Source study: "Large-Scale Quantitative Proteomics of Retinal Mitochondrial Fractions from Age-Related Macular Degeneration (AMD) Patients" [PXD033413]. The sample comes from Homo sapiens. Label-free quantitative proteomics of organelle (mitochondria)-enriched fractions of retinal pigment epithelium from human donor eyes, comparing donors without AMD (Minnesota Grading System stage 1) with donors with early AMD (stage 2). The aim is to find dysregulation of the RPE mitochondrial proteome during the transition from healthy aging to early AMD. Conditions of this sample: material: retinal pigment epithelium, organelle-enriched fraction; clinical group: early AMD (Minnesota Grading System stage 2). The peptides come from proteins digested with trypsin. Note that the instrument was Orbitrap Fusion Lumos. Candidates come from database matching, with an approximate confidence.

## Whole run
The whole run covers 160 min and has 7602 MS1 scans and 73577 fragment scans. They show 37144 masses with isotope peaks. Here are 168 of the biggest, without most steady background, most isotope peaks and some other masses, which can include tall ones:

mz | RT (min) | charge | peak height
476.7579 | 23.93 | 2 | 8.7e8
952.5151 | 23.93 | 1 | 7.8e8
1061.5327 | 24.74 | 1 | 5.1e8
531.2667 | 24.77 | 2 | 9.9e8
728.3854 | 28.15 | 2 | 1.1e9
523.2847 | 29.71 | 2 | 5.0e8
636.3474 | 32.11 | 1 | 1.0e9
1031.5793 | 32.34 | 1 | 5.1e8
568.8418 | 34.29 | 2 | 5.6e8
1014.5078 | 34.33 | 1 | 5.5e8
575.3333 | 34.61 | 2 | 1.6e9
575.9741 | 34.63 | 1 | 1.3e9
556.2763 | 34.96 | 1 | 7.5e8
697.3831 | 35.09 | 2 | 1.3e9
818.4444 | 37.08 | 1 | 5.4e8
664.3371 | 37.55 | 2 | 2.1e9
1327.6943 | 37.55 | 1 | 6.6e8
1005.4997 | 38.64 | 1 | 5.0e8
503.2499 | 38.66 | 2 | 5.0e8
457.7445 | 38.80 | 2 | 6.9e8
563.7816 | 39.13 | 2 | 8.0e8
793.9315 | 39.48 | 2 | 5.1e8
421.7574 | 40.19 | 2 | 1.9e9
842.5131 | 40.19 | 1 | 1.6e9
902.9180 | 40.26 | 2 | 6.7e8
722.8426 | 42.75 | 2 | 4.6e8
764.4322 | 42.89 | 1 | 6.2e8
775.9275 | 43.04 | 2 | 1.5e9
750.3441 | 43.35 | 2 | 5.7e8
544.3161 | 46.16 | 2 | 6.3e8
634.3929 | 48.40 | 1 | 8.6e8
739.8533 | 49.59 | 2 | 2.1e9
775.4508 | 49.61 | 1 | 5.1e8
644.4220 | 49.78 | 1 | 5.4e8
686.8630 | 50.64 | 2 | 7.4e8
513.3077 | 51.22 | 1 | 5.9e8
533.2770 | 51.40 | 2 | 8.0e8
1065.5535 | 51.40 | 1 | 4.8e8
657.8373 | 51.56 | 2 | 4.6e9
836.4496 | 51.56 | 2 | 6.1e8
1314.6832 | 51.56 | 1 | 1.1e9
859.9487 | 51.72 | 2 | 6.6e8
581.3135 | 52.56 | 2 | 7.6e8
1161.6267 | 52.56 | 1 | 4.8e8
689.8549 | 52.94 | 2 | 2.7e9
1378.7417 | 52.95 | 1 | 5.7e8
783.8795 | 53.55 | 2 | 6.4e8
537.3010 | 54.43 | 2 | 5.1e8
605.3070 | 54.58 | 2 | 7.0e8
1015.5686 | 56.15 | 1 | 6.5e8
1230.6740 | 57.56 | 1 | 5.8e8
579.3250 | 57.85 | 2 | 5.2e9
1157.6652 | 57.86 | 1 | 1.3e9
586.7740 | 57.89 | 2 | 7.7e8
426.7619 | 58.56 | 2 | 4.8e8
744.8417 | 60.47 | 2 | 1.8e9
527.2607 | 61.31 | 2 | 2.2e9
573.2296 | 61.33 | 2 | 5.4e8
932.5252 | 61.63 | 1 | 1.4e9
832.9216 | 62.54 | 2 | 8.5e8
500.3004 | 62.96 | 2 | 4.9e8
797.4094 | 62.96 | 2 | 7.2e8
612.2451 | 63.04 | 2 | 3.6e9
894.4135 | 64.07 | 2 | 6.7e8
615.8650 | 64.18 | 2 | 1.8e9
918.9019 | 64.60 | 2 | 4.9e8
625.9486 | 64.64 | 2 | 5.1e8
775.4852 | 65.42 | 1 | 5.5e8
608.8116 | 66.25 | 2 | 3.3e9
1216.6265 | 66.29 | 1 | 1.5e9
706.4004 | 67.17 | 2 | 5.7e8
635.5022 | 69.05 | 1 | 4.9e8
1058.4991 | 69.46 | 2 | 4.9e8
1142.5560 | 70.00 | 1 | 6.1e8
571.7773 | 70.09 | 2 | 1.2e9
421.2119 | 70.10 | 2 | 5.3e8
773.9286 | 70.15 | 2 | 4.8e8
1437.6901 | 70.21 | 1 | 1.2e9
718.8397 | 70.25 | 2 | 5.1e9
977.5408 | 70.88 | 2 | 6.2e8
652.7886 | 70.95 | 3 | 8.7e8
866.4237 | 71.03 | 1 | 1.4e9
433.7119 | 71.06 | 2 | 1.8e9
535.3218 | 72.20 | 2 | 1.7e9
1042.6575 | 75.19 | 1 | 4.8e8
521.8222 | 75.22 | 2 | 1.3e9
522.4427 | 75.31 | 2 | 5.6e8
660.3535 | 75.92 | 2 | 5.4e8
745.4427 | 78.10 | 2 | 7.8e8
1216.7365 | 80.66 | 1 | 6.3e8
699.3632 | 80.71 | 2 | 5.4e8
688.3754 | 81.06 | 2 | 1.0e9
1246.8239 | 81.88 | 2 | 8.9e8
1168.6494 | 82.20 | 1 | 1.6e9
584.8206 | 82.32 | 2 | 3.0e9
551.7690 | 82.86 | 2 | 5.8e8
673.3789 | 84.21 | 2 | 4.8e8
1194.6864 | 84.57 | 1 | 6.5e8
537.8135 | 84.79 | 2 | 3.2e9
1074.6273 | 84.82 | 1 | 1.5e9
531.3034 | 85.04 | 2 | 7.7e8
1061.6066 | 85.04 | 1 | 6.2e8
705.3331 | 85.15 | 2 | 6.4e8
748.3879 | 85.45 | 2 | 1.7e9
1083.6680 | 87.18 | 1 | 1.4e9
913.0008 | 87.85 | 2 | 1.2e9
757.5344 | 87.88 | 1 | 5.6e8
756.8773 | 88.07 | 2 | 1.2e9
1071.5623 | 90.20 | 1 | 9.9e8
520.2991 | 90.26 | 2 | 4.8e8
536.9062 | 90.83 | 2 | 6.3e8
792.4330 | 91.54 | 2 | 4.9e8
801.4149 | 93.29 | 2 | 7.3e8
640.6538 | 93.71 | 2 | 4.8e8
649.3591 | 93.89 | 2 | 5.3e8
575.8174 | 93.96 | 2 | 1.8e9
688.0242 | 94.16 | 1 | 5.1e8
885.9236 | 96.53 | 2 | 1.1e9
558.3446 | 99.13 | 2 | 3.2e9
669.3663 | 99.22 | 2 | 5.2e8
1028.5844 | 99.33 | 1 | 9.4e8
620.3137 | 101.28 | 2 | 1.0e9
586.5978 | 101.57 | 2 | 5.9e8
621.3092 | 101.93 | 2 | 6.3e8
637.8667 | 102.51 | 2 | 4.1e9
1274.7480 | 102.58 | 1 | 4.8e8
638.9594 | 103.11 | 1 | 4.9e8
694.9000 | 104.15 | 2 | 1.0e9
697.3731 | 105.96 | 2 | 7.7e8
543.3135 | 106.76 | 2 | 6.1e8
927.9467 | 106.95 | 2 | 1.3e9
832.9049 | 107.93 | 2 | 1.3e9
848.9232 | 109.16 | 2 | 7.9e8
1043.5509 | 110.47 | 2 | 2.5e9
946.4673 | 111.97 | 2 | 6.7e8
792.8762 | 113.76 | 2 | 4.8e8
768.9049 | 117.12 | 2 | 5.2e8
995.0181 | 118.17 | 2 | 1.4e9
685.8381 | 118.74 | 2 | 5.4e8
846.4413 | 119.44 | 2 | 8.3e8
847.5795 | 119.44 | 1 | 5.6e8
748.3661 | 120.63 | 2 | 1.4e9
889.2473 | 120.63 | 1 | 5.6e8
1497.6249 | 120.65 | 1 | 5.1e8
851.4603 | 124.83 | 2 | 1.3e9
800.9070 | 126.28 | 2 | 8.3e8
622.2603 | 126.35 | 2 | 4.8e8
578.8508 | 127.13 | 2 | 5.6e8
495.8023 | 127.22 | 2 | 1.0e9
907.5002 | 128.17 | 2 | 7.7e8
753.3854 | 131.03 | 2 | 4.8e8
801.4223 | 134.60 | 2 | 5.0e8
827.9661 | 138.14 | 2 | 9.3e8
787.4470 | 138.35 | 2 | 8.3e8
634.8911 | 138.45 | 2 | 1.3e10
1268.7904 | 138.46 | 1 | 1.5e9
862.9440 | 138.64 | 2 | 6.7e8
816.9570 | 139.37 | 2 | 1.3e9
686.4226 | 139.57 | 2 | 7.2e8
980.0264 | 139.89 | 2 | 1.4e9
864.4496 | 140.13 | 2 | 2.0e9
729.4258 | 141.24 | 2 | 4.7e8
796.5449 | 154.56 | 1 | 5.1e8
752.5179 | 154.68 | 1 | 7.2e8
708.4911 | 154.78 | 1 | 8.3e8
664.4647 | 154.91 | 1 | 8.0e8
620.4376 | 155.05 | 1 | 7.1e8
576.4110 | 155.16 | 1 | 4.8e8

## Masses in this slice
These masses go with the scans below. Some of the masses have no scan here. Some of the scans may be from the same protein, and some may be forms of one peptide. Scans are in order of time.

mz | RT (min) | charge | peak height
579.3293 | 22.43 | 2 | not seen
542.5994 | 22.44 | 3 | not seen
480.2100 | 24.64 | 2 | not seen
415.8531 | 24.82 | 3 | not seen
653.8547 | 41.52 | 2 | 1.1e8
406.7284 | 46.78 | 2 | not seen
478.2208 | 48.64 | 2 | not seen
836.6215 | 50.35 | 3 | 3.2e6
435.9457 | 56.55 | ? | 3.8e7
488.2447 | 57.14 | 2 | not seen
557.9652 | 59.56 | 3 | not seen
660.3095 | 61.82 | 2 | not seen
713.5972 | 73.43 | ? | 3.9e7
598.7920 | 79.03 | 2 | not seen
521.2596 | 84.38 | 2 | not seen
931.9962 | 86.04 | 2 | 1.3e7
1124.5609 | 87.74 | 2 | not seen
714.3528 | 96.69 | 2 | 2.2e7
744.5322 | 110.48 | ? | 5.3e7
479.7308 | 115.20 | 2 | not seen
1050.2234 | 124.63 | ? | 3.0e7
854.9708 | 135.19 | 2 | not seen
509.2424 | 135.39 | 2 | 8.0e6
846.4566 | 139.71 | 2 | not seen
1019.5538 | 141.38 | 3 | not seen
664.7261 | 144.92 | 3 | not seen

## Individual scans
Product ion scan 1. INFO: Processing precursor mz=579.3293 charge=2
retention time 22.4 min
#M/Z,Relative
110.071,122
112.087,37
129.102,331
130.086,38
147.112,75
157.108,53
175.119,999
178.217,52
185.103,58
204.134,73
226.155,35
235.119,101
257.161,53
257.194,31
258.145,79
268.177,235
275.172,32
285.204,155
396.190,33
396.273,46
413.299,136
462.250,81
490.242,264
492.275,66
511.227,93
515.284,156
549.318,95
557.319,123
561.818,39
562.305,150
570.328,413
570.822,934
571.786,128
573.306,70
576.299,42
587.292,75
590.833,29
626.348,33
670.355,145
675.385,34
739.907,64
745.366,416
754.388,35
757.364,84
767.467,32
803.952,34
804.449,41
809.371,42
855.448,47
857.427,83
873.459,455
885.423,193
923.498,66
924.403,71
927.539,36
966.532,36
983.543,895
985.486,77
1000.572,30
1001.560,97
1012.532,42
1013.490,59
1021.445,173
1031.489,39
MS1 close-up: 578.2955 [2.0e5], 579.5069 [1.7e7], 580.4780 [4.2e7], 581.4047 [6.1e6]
Suggested sequence: KRKPAWTDR (0.99)
Protein: Inositol polyphosphate 5-phosphatase K (INPP5K, Q9BT40) (or a close relative)
Identified fragments:
112.087,immonium R-17
157.108,y1-18
175.119,y1
226.155,KP internal
268.177,b2-17
285.204,b2
396.273,b3-17
413.299,b3
492.275,b8^2
515.284,y8^2
570.328,prec-18^2
570.822,prec-17^2
745.366,y6
767.467,b6
855.448,y7-18
873.459,y7
983.543,b8
1012.532,y8-17

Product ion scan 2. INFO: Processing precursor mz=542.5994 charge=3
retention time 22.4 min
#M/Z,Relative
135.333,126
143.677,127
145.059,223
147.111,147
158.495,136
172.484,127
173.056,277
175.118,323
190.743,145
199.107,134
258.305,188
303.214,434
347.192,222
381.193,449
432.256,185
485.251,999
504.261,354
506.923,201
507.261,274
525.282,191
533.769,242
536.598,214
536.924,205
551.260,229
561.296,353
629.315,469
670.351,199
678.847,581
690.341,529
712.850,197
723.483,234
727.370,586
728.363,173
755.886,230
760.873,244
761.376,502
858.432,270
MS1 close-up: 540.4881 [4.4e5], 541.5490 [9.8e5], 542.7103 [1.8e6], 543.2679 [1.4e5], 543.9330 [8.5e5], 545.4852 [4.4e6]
Suggested sequence: DGPVRPQN(+0.98)AEEEKR (0.95)
Protein: Zinc transporter SLC39A7 (SLC39A7, Q92504)
Identified fragments:
145.059,a2
173.056,b2
175.118,y1
303.214,y2
381.193,y6^2
432.256,y3
485.251,y12^3
504.261,y13^3
507.261,b5-18
525.282,b5
536.598,prec-18^3
536.924,prec-17^3
551.260,y9^2
561.296,y4
629.315,y10^2
678.847,y11^2
690.341,y5
727.370,y12^2
755.886,y13^2
761.376,y6

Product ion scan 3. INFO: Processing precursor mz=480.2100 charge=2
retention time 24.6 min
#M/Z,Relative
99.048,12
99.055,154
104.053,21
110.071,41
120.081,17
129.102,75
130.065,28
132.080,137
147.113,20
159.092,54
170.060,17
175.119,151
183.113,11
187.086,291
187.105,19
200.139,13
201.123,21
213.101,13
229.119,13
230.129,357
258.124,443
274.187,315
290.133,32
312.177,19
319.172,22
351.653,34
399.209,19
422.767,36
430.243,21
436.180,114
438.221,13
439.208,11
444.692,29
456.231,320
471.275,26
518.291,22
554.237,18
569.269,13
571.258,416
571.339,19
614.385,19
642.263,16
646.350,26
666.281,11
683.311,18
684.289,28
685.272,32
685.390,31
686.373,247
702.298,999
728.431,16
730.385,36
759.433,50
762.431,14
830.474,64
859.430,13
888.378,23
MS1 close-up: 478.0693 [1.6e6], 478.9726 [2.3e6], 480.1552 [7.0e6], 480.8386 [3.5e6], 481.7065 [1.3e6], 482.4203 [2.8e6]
Suggested sequence: AWMDGSHR (0.99)
Protein: Prolow-density lipoprotein receptor-related protein 1 (LRP1, Q07954)
Identified fragments:
104.053,immonium M
110.071,immonium H
159.092,immonium W
175.119,y1
230.129,a2
258.124,b2
312.177,y2
351.653,y6^2
399.209,y3
436.180,y7-17^2
438.221,y4-18
439.208,y4-17
444.692,y7^2
456.231,y4
554.237,y5-17
571.258,y5
684.289,y6-18
685.272,y6-17
702.298,y6
888.378,y7

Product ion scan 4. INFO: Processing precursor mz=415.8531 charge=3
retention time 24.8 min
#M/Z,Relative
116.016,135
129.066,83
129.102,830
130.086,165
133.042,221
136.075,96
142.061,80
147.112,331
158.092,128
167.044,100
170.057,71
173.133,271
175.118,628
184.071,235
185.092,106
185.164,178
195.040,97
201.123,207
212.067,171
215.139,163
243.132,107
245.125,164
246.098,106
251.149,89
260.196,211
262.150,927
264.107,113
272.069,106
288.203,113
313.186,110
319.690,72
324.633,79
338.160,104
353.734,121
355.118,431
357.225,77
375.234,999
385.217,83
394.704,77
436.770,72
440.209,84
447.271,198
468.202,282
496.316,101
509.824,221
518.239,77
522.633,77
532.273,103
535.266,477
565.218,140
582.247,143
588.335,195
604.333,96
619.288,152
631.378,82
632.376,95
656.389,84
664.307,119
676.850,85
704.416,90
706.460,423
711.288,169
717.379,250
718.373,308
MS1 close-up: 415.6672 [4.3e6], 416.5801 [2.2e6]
Suggested sequence: GC(+57.02)HINEC(+57.02)LSR (0.99)
Protein: Prolow-density lipoprotein receptor-related protein 1 (LRP1, Q07954)
Identified fragments:
133.042,immonium C(cam)
158.092,y1-17
175.118,y1
245.125,y2-17
262.150,y2
355.118,b3
357.225,y3-18
375.234,y3
440.209,a4
468.202,b4
518.239,y4-17
535.266,y4
565.218,b5-17
582.247,b5
664.307,y5
711.288,b6

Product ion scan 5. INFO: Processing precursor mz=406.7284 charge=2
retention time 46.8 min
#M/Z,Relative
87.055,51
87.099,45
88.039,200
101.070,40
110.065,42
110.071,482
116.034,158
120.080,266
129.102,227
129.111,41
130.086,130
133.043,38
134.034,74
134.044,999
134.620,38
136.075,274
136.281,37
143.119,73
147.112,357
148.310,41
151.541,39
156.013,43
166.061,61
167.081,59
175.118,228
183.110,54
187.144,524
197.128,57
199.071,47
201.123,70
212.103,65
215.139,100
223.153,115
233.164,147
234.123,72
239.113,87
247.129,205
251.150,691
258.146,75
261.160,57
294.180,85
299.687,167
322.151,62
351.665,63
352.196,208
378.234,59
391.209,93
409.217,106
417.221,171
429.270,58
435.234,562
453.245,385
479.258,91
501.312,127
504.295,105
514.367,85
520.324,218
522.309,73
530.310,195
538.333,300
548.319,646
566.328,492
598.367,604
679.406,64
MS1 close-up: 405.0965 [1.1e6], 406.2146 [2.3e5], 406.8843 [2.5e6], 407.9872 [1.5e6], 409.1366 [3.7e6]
Suggested sequence: LHTTLLD (0.95)
Protein: Retinol dehydrogenase 5 (RDH5, Q92781)
Identified fragments:
88.039,immonium D
110.071,immonium H
116.034,y1-18
134.044,y1
187.144,TL-28 internal
197.128,TL-18 internal
215.139,TL internal
223.153,a2
239.113,HT internal
247.129,y2
251.150,b2
352.196,b3
429.270,TTLL internal
435.234,b4-18
453.245,b4
538.333,a5
548.319,b5-18
566.328,b5
679.406,b6

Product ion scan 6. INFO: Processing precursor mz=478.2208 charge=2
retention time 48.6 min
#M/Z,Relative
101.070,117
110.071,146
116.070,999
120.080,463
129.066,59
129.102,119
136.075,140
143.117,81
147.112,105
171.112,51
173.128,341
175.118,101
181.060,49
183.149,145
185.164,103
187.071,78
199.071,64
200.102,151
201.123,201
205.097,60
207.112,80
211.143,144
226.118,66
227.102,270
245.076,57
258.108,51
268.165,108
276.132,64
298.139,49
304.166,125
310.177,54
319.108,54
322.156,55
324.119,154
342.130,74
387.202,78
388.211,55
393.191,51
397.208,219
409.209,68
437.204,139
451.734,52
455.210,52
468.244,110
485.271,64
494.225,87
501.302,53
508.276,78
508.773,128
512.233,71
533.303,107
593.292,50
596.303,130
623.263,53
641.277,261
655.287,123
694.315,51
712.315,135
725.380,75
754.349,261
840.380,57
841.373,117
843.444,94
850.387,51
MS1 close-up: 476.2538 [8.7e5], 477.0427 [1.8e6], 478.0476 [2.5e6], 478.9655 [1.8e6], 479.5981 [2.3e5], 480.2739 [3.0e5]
Suggested sequence: EDPLGEAQP (0.99)
Protein: Inositol polyphosphate 5-phosphatase K (INPP5K, Q9BT40)
Identified fragments:
101.070,immonium Q
116.070,y1
226.118,y2-18
227.102,y2-17
245.076,b2
258.108,GEA internal
268.165,PLG internal
298.139,y3-17
324.119,b3-18
342.130,b3
397.208,PLGE internal
437.204,b4-18
455.210,b4
468.244,PLGEA internal
494.225,b5-18
512.233,b5
596.303,y6-18
623.263,b6-18
641.277,b6
694.315,b7-18
712.315,b7
840.380,b8

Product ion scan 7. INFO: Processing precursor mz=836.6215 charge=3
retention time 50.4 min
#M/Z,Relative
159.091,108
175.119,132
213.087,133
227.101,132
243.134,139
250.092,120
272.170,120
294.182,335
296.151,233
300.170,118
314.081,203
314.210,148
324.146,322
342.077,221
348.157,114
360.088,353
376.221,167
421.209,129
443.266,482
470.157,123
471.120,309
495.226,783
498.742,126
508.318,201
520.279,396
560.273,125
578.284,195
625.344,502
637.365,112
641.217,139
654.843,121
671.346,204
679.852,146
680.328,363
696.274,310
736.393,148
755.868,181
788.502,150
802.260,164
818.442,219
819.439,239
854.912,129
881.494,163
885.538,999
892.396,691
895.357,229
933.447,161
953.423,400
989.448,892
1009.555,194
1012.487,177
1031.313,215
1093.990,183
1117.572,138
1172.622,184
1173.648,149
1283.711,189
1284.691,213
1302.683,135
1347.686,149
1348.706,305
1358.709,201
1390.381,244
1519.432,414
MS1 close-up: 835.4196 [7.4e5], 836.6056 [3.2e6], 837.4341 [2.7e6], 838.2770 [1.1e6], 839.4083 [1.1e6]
Suggested sequence: C(+39.99)DTEDDC(+57.02)GDHSDEPPDC(+57.02)PEFK (0.40)
Protein: Prolow-density lipoprotein receptor-related protein 1 (LRP1, Q07954), if the peptide is right
Identified fragments:
294.182,y2
342.077,b3-18
360.088,b3
471.120,b4-18
495.226,y8^2
520.279,y4
696.274,PPDC(+57.02)PE internal
892.396,y7
895.357,y15^2
989.448,y8
1390.381,b12
1519.432,b13

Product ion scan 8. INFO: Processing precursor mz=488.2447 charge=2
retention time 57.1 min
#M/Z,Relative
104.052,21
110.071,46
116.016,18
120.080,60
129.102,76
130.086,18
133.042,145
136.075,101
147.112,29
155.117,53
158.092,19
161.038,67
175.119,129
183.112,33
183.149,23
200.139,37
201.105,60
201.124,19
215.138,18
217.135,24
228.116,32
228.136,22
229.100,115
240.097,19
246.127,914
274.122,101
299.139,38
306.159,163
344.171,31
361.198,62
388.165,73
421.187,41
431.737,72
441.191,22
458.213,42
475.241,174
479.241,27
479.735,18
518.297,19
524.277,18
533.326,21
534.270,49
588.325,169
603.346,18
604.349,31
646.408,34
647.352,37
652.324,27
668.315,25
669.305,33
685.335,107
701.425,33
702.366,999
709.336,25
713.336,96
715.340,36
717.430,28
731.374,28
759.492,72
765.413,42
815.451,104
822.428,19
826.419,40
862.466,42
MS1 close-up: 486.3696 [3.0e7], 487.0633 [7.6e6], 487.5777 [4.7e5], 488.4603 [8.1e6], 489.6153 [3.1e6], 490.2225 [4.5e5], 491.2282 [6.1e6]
Suggested sequence: C(+57.02)ININWR (0.99)
Protein: Prolow-density lipoprotein receptor-related protein 1 (LRP1, Q07954)
Identified fragments:
133.042,a1
158.092,y1-17
175.119,y1
200.139,IN-28 internal
228.136,IN internal
246.127,a2
274.122,b2
344.171,y2-17
361.198,y2
388.165,b3
458.213,y3-17
475.241,y3
479.241,prec-18^2
479.735,prec-17^2
588.325,y4
685.335,y5-17
702.366,y5
815.451,y6

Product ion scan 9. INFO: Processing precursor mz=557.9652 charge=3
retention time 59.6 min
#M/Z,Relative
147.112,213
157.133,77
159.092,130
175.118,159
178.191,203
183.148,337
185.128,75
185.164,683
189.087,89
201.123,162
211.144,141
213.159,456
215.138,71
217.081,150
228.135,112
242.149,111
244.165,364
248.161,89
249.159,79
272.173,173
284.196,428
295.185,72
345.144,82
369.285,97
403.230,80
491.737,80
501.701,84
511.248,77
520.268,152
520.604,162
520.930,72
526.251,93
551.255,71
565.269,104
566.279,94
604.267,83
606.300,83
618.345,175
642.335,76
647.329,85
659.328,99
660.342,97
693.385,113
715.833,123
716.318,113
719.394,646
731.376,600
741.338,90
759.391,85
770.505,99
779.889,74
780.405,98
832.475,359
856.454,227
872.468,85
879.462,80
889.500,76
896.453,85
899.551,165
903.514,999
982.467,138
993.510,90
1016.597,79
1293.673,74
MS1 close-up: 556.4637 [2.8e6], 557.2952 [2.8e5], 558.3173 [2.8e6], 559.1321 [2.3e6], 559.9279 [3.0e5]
Suggested sequence: LPPATQAHYGGAFLTK (0.99)
Protein: Retinol dehydrogenase 5 (RDH5, Q92781)
Identified fragments:
147.112,y1
183.148,a2
211.144,b2
248.161,y2
520.268,y15^3
520.604,y15^3+i
647.329,y12^2
693.385,y7
731.376,y14^2
779.889,y15^2
856.454,y8
993.510,y9
1293.673,y12
Likely co-fragmented peptide: VLAITSSSIPK/2 at m/z 558.34, with b2 213.159, y2 244.165, b3 284.196, y6 618.345, y7 719.394, y8 832.475, y9 903.514, y10 1016.597

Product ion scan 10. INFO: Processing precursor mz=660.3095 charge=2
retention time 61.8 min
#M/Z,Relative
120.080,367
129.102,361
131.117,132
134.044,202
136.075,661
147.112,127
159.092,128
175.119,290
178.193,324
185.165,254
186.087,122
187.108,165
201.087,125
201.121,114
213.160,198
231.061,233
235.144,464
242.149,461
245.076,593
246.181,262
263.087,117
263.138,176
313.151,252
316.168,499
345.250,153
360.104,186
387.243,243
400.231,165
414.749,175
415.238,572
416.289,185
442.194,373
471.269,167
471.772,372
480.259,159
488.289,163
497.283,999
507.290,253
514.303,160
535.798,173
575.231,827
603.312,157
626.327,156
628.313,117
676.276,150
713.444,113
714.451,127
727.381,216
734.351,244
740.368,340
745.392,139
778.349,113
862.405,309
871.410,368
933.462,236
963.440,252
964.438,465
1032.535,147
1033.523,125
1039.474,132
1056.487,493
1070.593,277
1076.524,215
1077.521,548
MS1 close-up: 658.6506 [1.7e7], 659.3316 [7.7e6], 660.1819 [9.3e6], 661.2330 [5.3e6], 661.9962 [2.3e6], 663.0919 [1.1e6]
Suggested sequence: VLASC(+57.02)LTPSGAED (0.85)
Protein: Retinol dehydrogenase 5 (RDH5, Q92781)
Identified fragments:
134.044,y1
185.165,a2
213.160,b2
245.076,y2-18
263.087,y2
575.231,y6
626.327,b6-18
676.276,y7
727.381,b7-18
745.392,b7

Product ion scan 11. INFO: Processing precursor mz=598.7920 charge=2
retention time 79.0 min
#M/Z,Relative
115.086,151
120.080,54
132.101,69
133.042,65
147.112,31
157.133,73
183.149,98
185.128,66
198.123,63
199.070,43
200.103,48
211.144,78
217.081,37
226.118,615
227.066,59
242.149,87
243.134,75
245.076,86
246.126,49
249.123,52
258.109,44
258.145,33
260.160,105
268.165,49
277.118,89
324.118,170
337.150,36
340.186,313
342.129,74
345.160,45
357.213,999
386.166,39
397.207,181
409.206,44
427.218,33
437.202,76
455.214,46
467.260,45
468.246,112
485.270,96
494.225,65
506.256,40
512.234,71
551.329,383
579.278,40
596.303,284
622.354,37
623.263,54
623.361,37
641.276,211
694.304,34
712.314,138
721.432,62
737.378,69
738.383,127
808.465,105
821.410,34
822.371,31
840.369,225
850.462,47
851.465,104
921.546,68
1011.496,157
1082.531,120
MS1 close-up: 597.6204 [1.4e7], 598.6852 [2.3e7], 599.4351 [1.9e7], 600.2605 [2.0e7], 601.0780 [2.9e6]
Relative to scan 6, the neutral mass is about 241.14 Da heavier. The peaks in common include that scan's b2, b3, b4, b5, b6, b7 and b8. Shifted by that mass: scan 6's y1 to 357.213 (y3 here).
Suggested sequence: EDPLGEAQPQI (0.99)
Protein: Inositol polyphosphate 5-phosphatase K (INPP5K, Q9BT40)
Identified fragments:
132.101,y1
183.149,PL-28 internal
198.123,QP-28 internal
200.103,AQ internal
211.144,PL internal
217.081,a2
226.118,QP internal
227.066,b2-18
242.149,y2-18
243.134,y2-17
245.076,b2
258.109,GEA internal
260.160,y2
268.165,PLG internal
324.118,b3-18
340.186,y3-17
342.129,b3
357.213,y3
386.166,GEAQ internal
397.207,PLGE internal
427.218,a4
437.202,b4-18
455.214,b4
467.260,y4-18
468.246,y4-17
485.270,y4
494.225,b5-18
512.234,b5
596.303,PLGEAQ internal
623.263,b6-18
641.276,b6
694.304,b7-18
712.314,b7
840.369,b8
Likely co-fragmented peptide: IAC(+57.02)LDFSLQK/2 at m/z 597.81, with y1 147.112, b2 185.128, b3 345.160, y5 622.354, y6 737.378, y7 850.462

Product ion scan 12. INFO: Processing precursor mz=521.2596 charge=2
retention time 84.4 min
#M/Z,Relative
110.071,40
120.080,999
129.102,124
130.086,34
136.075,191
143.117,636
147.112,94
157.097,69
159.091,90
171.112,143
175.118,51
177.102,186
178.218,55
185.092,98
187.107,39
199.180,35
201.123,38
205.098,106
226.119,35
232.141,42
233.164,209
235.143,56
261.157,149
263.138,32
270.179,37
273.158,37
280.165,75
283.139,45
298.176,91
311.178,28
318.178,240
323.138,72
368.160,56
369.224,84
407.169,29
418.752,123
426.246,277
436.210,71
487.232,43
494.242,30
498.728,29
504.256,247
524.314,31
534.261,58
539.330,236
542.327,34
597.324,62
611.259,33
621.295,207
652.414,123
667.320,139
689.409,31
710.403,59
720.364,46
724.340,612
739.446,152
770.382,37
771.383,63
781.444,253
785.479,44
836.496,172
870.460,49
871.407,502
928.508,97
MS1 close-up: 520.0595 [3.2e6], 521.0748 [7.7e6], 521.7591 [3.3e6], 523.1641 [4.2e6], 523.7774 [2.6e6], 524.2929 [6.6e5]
Suggested sequence: GLFGYWGNK (0.99)
Protein: Inositol polyphosphate 5-phosphatase K (INPP5K, Q9BT40)
Identified fragments:
120.080,immonium F
129.102,y1-18
130.086,y1-17
136.075,immonium Y
143.117,a2
147.112,y1
159.091,immonium W
171.112,b2
177.102,FG-28 internal
205.098,FG internal
261.157,y2
318.178,b3
368.160,FGY internal
407.169,GYW internal
436.210,y7^2
487.232,y4-17
504.256,y4
667.320,y5
724.340,b6
871.407,y7

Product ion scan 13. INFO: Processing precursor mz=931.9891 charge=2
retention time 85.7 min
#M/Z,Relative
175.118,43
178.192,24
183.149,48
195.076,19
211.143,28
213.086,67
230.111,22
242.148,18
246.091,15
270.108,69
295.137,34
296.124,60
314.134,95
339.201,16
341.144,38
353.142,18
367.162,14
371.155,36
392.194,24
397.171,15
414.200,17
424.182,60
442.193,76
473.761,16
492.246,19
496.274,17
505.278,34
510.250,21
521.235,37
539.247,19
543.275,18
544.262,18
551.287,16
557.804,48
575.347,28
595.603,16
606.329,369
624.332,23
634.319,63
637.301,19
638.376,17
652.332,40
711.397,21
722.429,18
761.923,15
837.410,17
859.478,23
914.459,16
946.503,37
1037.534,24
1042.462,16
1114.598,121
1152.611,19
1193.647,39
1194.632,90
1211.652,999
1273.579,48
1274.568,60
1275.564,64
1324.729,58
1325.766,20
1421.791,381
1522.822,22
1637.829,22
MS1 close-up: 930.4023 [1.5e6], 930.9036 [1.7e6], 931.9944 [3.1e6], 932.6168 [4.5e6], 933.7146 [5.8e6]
Suggested sequence: AGPDTPIPPASHFSLSLR (0.99)
Protein: Inositol polyphosphate 5-phosphatase K (INPP5K, Q9BT40)
Identified fragments:
175.118,y1
183.149,PI-28 internal
211.143,PI internal
213.086,PD internal
270.108,GPD internal
296.124,PDT-18 internal
314.134,PDT internal
341.144,b4
371.155,GPDT internal
414.200,a5
424.182,b5-18
442.193,b5
521.235,b6-18
539.247,b6
557.804,y10^2
575.347,y5
606.329,y11^2
624.332,a7
634.319,b7-18
652.332,b7
711.397,y13^2
722.429,y6
761.923,y14^2
859.478,y7
946.503,y8
1114.598,y10
1193.647,y11-18
1194.632,y11-17
1211.652,y11
1324.729,y12
1421.791,y13
1522.822,y14

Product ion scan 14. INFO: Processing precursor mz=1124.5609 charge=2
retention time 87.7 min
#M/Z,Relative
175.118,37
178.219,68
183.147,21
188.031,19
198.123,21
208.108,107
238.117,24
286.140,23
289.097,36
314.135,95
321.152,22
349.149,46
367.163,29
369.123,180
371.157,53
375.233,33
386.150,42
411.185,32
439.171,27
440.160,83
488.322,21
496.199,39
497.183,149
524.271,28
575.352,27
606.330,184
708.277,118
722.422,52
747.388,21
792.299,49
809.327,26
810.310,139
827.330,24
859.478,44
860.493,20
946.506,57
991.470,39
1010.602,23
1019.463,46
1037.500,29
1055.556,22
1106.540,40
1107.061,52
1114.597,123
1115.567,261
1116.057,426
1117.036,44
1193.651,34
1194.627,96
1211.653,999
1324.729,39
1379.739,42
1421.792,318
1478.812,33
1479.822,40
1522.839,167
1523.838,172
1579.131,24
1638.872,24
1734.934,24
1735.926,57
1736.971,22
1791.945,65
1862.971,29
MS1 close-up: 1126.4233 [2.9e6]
Relative to scan 13, this peptide measures about 385.14 Da heavier. The peaks in common include scan 13's y7, y8, y10, y11, y11^2, y12, y13 and y14. Moved by the same mass: scan 13's b5 to 827.330 (b8 here).
Suggested sequence: QPC(+57.02)AGPDTPIPPASHFSLSLR (0.99)
Protein: Inositol polyphosphate 5-phosphatase K (INPP5K, Q9BT40)
Identified fragments:
175.118,y1
198.123,a2
208.108,b2-18
289.097,C(+57.02)AG internal
314.135,PDT internal
369.123,b3-17
371.157,GPDT internal
375.233,y3
386.150,b3
411.185,PDTP internal
439.171,b4-18
440.160,b4-17
488.322,y4
496.199,b5-18
497.183,b5-17
524.271,PDTPI internal
575.352,y5
606.330,y11^2
708.277,b7-18
722.422,y6
809.327,b8-18
810.310,b8-17
827.330,b8
859.478,y7
946.506,y8
1019.463,b10-18
1037.500,b20^2
1114.597,y10
1115.567,prec-18^2
1116.057,prec-17^2
1193.651,y11-18
1194.627,y11-17
1211.653,y11
1324.729,y12
1421.792,y13
1522.839,y14
1523.838,y14+i
1734.934,y16
1791.945,y17
1862.971,y18

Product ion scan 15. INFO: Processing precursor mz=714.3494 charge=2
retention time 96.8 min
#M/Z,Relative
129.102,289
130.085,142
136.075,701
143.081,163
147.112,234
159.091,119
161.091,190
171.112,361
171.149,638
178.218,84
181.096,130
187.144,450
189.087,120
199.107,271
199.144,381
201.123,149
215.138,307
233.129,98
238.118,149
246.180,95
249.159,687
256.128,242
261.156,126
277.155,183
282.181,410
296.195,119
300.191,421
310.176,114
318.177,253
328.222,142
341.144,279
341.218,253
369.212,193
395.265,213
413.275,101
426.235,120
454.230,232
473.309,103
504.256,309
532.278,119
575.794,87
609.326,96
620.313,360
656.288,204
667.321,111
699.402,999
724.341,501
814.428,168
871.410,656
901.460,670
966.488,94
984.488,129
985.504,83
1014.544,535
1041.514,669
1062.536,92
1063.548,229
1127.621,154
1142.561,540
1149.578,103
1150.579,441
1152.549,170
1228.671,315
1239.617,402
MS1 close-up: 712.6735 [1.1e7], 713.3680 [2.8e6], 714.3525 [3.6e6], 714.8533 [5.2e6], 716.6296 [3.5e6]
Compared with scan 12, this peptide measures about 386.18 Da heavier. Shared peaks include that scan's y1, y2, y4, y5 and y7.
Suggested sequence: STPTGLFGYWGNK (0.99)
Protein: Inositol polyphosphate 5-phosphatase K (INPP5K, Q9BT40)
Identified fragments:
129.102,y1-18
130.085,y1-17
136.075,immonium Y
147.112,y1
159.091,immonium W
161.091,a2
189.087,b2
238.118,PTG-18 internal
256.128,PTG internal
261.156,y2
318.177,y3
369.212,PTGL internal
504.256,y4
620.313,y11^2
667.321,y5
724.341,y6
871.410,y7
984.488,y8
1041.514,y9
1142.561,y10
1239.617,y11
Likely co-fragmented peptide: VVTLLSDPENIVK/2 at m/z 713.91, with b2 199.144, y2 246.180, b3 300.191, b4 413.275, y4 473.309, y6 699.402, y7 814.428, y8 901.460, y9 1014.544, y11 1228.671

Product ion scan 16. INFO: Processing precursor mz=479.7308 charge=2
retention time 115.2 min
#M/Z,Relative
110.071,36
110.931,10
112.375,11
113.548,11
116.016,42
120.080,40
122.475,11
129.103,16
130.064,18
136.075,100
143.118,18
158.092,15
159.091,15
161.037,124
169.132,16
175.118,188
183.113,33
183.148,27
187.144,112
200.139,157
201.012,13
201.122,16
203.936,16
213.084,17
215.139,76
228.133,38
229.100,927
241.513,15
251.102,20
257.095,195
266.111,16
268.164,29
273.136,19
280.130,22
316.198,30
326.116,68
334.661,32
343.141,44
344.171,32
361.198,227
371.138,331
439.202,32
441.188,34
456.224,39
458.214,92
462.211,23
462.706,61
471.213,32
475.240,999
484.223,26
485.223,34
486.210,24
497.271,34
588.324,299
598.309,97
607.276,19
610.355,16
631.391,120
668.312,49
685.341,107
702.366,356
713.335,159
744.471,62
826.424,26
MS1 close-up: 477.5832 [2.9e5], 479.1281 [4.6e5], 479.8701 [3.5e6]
Compared with scan 8, the neutral mass is about 17.03 Da lighter. The peaks in common include that scan's y1, y2, y3, y4 and y5. Moved by the same mass: that scan's b2 to 257.095, b3 to 371.138.
Suggested sequence: C(+39.99)ININWR (0.75)
Protein: Prolow-density lipoprotein receptor-related protein 1 (LRP1, Q07954), if the peptide is right
Identified fragments:
116.016,a1
158.092,y1-17
159.091,immonium W
175.118,y1
200.139,IN-28 internal
228.133,IN internal
229.100,a2
257.095,b2
343.141,a3
344.171,y2-17
361.198,y2
371.138,b3
456.224,a4
458.214,y3-17
471.213,prec-17^2
475.240,y3
484.223,b4
588.324,y4
685.341,y5-17
702.366,y5

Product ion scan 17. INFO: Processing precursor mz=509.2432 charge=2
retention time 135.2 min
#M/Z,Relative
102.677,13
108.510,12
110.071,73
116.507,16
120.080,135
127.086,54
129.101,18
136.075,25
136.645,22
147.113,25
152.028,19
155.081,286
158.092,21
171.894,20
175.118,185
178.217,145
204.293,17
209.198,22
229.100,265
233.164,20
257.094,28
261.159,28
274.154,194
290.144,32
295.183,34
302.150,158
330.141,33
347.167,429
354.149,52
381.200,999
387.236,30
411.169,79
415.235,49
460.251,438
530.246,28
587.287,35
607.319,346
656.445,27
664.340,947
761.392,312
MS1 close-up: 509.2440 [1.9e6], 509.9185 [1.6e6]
Suggested sequence: C(+39.99)LPGFLGDR (0.75)
Protein: Prolow-density lipoprotein receptor-related protein 1 (LRP1, Q07954), if the peptide is right
Identified fragments:
120.080,immonium F
127.086,PG-28 internal
155.081,PG internal
158.092,y1-17
175.118,y1
229.100,a2
233.164,FL-28 internal
257.094,b2
261.159,FL internal
290.144,y2
302.150,PGF internal
330.141,y3-17
347.167,y3
354.149,b3
381.200,y7^2
411.169,b4
415.235,LPGF internal
460.251,y4
607.319,y5
664.340,y6
761.392,y7

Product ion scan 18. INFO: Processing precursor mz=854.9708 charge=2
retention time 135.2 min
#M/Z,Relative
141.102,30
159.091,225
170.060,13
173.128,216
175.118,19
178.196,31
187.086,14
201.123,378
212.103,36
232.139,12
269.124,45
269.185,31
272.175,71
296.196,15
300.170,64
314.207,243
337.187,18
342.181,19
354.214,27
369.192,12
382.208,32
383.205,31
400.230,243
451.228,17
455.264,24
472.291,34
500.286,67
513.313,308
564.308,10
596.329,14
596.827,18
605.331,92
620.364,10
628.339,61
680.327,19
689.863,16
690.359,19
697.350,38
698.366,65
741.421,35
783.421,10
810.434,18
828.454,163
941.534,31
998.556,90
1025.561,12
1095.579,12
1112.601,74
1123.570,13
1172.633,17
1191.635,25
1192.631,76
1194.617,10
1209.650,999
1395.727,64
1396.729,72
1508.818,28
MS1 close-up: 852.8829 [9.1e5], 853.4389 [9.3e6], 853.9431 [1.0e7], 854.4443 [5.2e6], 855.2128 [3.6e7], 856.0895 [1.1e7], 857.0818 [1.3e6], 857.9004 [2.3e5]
Suggested sequence: TVLWPNGLSLDIPAGR (0.99)
Protein: Prolow-density lipoprotein receptor-related protein 1 (LRP1, Q07954)
Identified fragments:
159.091,immonium W
173.128,a2
175.118,y1
201.123,b2
212.103,PN internal
232.139,y2
269.124,PNG internal
272.175,LW-28 internal
296.196,b3-18
300.170,LW internal
314.207,b3
382.208,PNGL internal
383.205,y4-17
400.230,y4
472.291,a4
500.286,b4
513.313,y5
596.329,y12-18^2
596.827,y12-18^2+i
605.331,y12^2
628.339,y6
689.863,y13-17^2
690.359,y13-17^2+i
698.366,y13^2
741.421,y7
828.454,y8
941.534,y9
998.556,y10
1095.579,y11-17
1112.601,y11
1191.635,y12-18
1192.631,y12-17
1209.650,y12
1395.727,y13
1396.729,y13+i
1508.818,y14

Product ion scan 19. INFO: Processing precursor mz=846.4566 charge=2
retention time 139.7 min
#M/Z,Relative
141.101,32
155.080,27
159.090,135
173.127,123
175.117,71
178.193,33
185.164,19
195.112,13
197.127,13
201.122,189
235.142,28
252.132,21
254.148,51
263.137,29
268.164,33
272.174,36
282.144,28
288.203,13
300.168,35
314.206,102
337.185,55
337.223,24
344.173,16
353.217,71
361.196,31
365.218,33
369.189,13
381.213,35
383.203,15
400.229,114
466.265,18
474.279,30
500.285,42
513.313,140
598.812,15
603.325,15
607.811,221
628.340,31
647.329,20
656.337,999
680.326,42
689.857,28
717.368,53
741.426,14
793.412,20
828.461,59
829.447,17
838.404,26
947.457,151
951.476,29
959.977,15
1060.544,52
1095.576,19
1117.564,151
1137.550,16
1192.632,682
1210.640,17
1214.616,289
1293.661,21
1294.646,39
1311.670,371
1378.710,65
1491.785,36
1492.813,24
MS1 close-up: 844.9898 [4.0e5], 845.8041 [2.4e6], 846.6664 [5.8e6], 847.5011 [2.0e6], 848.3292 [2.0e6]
Relative to scan 18, the neutral mass is about 17.03 Da lighter. Shared peaks include that scan's b3, b4, y1, y4, y5, y6, y7 and y8. Moved by the same mass, divided by the ion's charge: scan 18's y11 to 1095.576, y12 to 1192.632, y13 to 1378.710, y13^2 to 689.857, y14 to 1491.785.
Suggested sequence: TVLWPN(-17.03)GLSLDIPAGR (0.70)
Protein: Prolow-density lipoprotein receptor-related protein 1 (LRP1, Q07954), if the peptide is right
Identified fragments:
159.090,immonium W
173.127,a2
175.117,y1
201.122,b2
314.206,b3
383.203,y4-17
400.229,y4
500.285,b4
513.313,y5
628.340,y6
689.857,y13^2
741.426,y7
828.461,y8
951.476,b9
1095.576,y11
1192.632,y12
1378.710,y13
1491.785,y14

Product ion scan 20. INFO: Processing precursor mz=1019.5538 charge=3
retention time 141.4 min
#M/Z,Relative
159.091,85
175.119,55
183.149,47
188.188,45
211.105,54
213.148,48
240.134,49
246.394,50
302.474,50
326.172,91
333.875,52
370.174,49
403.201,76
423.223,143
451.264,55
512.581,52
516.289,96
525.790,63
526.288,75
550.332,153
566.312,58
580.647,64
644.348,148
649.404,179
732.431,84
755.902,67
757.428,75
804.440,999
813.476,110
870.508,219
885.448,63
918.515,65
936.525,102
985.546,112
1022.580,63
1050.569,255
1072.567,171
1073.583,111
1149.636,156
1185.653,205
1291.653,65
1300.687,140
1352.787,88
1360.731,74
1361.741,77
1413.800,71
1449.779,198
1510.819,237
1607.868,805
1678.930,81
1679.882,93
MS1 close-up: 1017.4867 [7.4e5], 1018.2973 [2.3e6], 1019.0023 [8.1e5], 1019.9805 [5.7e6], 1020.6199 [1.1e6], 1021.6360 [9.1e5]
Suggested sequence: LSIHVVTWNVASAAPPLDLSDLLQLNNR (0.99)
Protein: Inositol polyphosphate 5-phosphatase K (INPP5K, Q9BT40)
Identified fragments:
159.091,immonium W
175.119,y1
240.134,AAP internal
326.172,PLD internal
403.201,y3
423.223,PPLD internal
451.264,b4
516.289,y4
525.790,b9^2
526.288,PLDLS internal
550.332,b5
566.312,b10-18^2
644.348,y5
649.404,b6
732.431,b7-18
755.902,y13^2
757.428,y6
804.440,y14^2
870.508,y7
918.515,b8-18
936.525,b8
985.546,y8
1022.580,a9
1050.569,b9
1072.567,y9
1149.636,b10
1185.653,y10
1300.687,y11
1360.731,b13-18
1361.741,b13-17
1449.779,b14
1510.819,y13
1607.868,y14
1678.930,y15

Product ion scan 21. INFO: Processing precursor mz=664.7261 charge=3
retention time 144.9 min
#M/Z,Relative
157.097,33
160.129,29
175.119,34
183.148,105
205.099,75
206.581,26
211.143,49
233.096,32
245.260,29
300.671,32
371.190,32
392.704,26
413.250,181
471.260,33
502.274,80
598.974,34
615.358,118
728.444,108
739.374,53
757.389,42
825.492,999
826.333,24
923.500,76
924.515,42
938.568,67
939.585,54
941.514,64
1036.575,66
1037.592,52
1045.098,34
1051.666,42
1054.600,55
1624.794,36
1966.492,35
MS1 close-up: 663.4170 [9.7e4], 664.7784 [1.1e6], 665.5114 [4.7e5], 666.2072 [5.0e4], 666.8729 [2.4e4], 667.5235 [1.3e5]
Suggested sequence: TMGPIGVTLALLPLLQQAR (0.99)
Protein: Retinol dehydrogenase 5 (RDH5, Q92781)
Identified fragments:
157.097,GV internal
175.119,y1
183.148,PI-28 internal
205.099,a2
211.143,PI internal
233.096,b2
413.250,y7^2
502.274,y4
615.358,y5
728.444,y6
739.374,b8-18
757.389,b8
825.492,y7
923.500,b10-18
938.568,y8
941.514,b10
1036.575,b11-18
1051.666,y9
1054.600,b11

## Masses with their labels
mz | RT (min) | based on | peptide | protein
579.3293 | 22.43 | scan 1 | KRKPAWTDR | INPP5K (or a close relative)
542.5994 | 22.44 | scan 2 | DGPVRPQN(+0.98)AEEEKR | SLC39A7
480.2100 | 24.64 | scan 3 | AWMDGSHR | LRP1
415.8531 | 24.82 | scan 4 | GC(+57.02)HINEC(+57.02)LSR | LRP1
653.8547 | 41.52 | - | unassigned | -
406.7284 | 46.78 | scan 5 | LHTTLLD | RDH5
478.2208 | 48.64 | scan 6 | EDPLGEAQP | INPP5K
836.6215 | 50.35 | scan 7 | C(+39.99)DTEDDC(+57.02)GDHSDEPPDC(+57.02)PEFK (only a guess) | LRP1, if the peptide is right
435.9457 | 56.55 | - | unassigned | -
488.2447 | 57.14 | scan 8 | C(+57.02)ININWR | LRP1
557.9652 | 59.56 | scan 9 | LPPATQAHYGGAFLTK | RDH5
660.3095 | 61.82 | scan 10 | VLASC(+57.02)LTPSGAED | RDH5
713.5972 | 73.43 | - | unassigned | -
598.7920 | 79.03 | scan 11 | EDPLGEAQPQI | INPP5K
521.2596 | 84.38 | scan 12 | GLFGYWGNK | INPP5K
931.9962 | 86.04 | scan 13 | AGPDTPIPPASHFSLSLR | INPP5K
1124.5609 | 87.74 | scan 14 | QPC(+57.02)AGPDTPIPPASHFSLSLR | INPP5K
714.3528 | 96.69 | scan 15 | STPTGLFGYWGNK | INPP5K
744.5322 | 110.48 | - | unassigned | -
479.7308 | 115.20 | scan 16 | C(+39.99)ININWR (uncertain) | LRP1, if the peptide is right
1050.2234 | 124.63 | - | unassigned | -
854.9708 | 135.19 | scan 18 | TVLWPNGLSLDIPAGR | LRP1
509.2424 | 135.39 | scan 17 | C(+39.99)LPGFLGDR (uncertain) | LRP1, if the peptide is right
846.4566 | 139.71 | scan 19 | TVLWPN(-17.03)GLSLDIPAGR (uncertain) | LRP1, if the peptide is right
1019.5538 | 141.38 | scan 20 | LSIHVVTWNVASAAPPLDLSDLLQLNNR | INPP5K
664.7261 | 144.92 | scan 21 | TMGPIGVTLALLPLLQQAR | RDH5

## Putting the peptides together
- Scans 1, 6, 11, 12, 13, 14, 15 and 20: 8 peptides of Inositol polyphosphate 5-phosphatase K (INPP5K, Q9BT40). These scans cover residues 14-41, 117-129, 262-270, 278-298 and 438-448 of its 448 residues. 1 of the peptides could also come from a close relative.
- Scans 3, 4, 8 and 18: 4 peptides of Prolow-density lipoprotein receptor-related protein 1 (LRP1, Q07954). These scans cover residues 682-689, 697-712, 989-995 and 2938-2947 of its 4544 residues. Scans 7, 16, 17 and 19 may belong here too.
- Scans 5, 9, 10 and 21: 4 peptides of Retinol dehydrogenase 5 (RDH5, Q92781). These scans cover residues 55-67, 76-82, 137-155 and 229-244 of its 318 residues.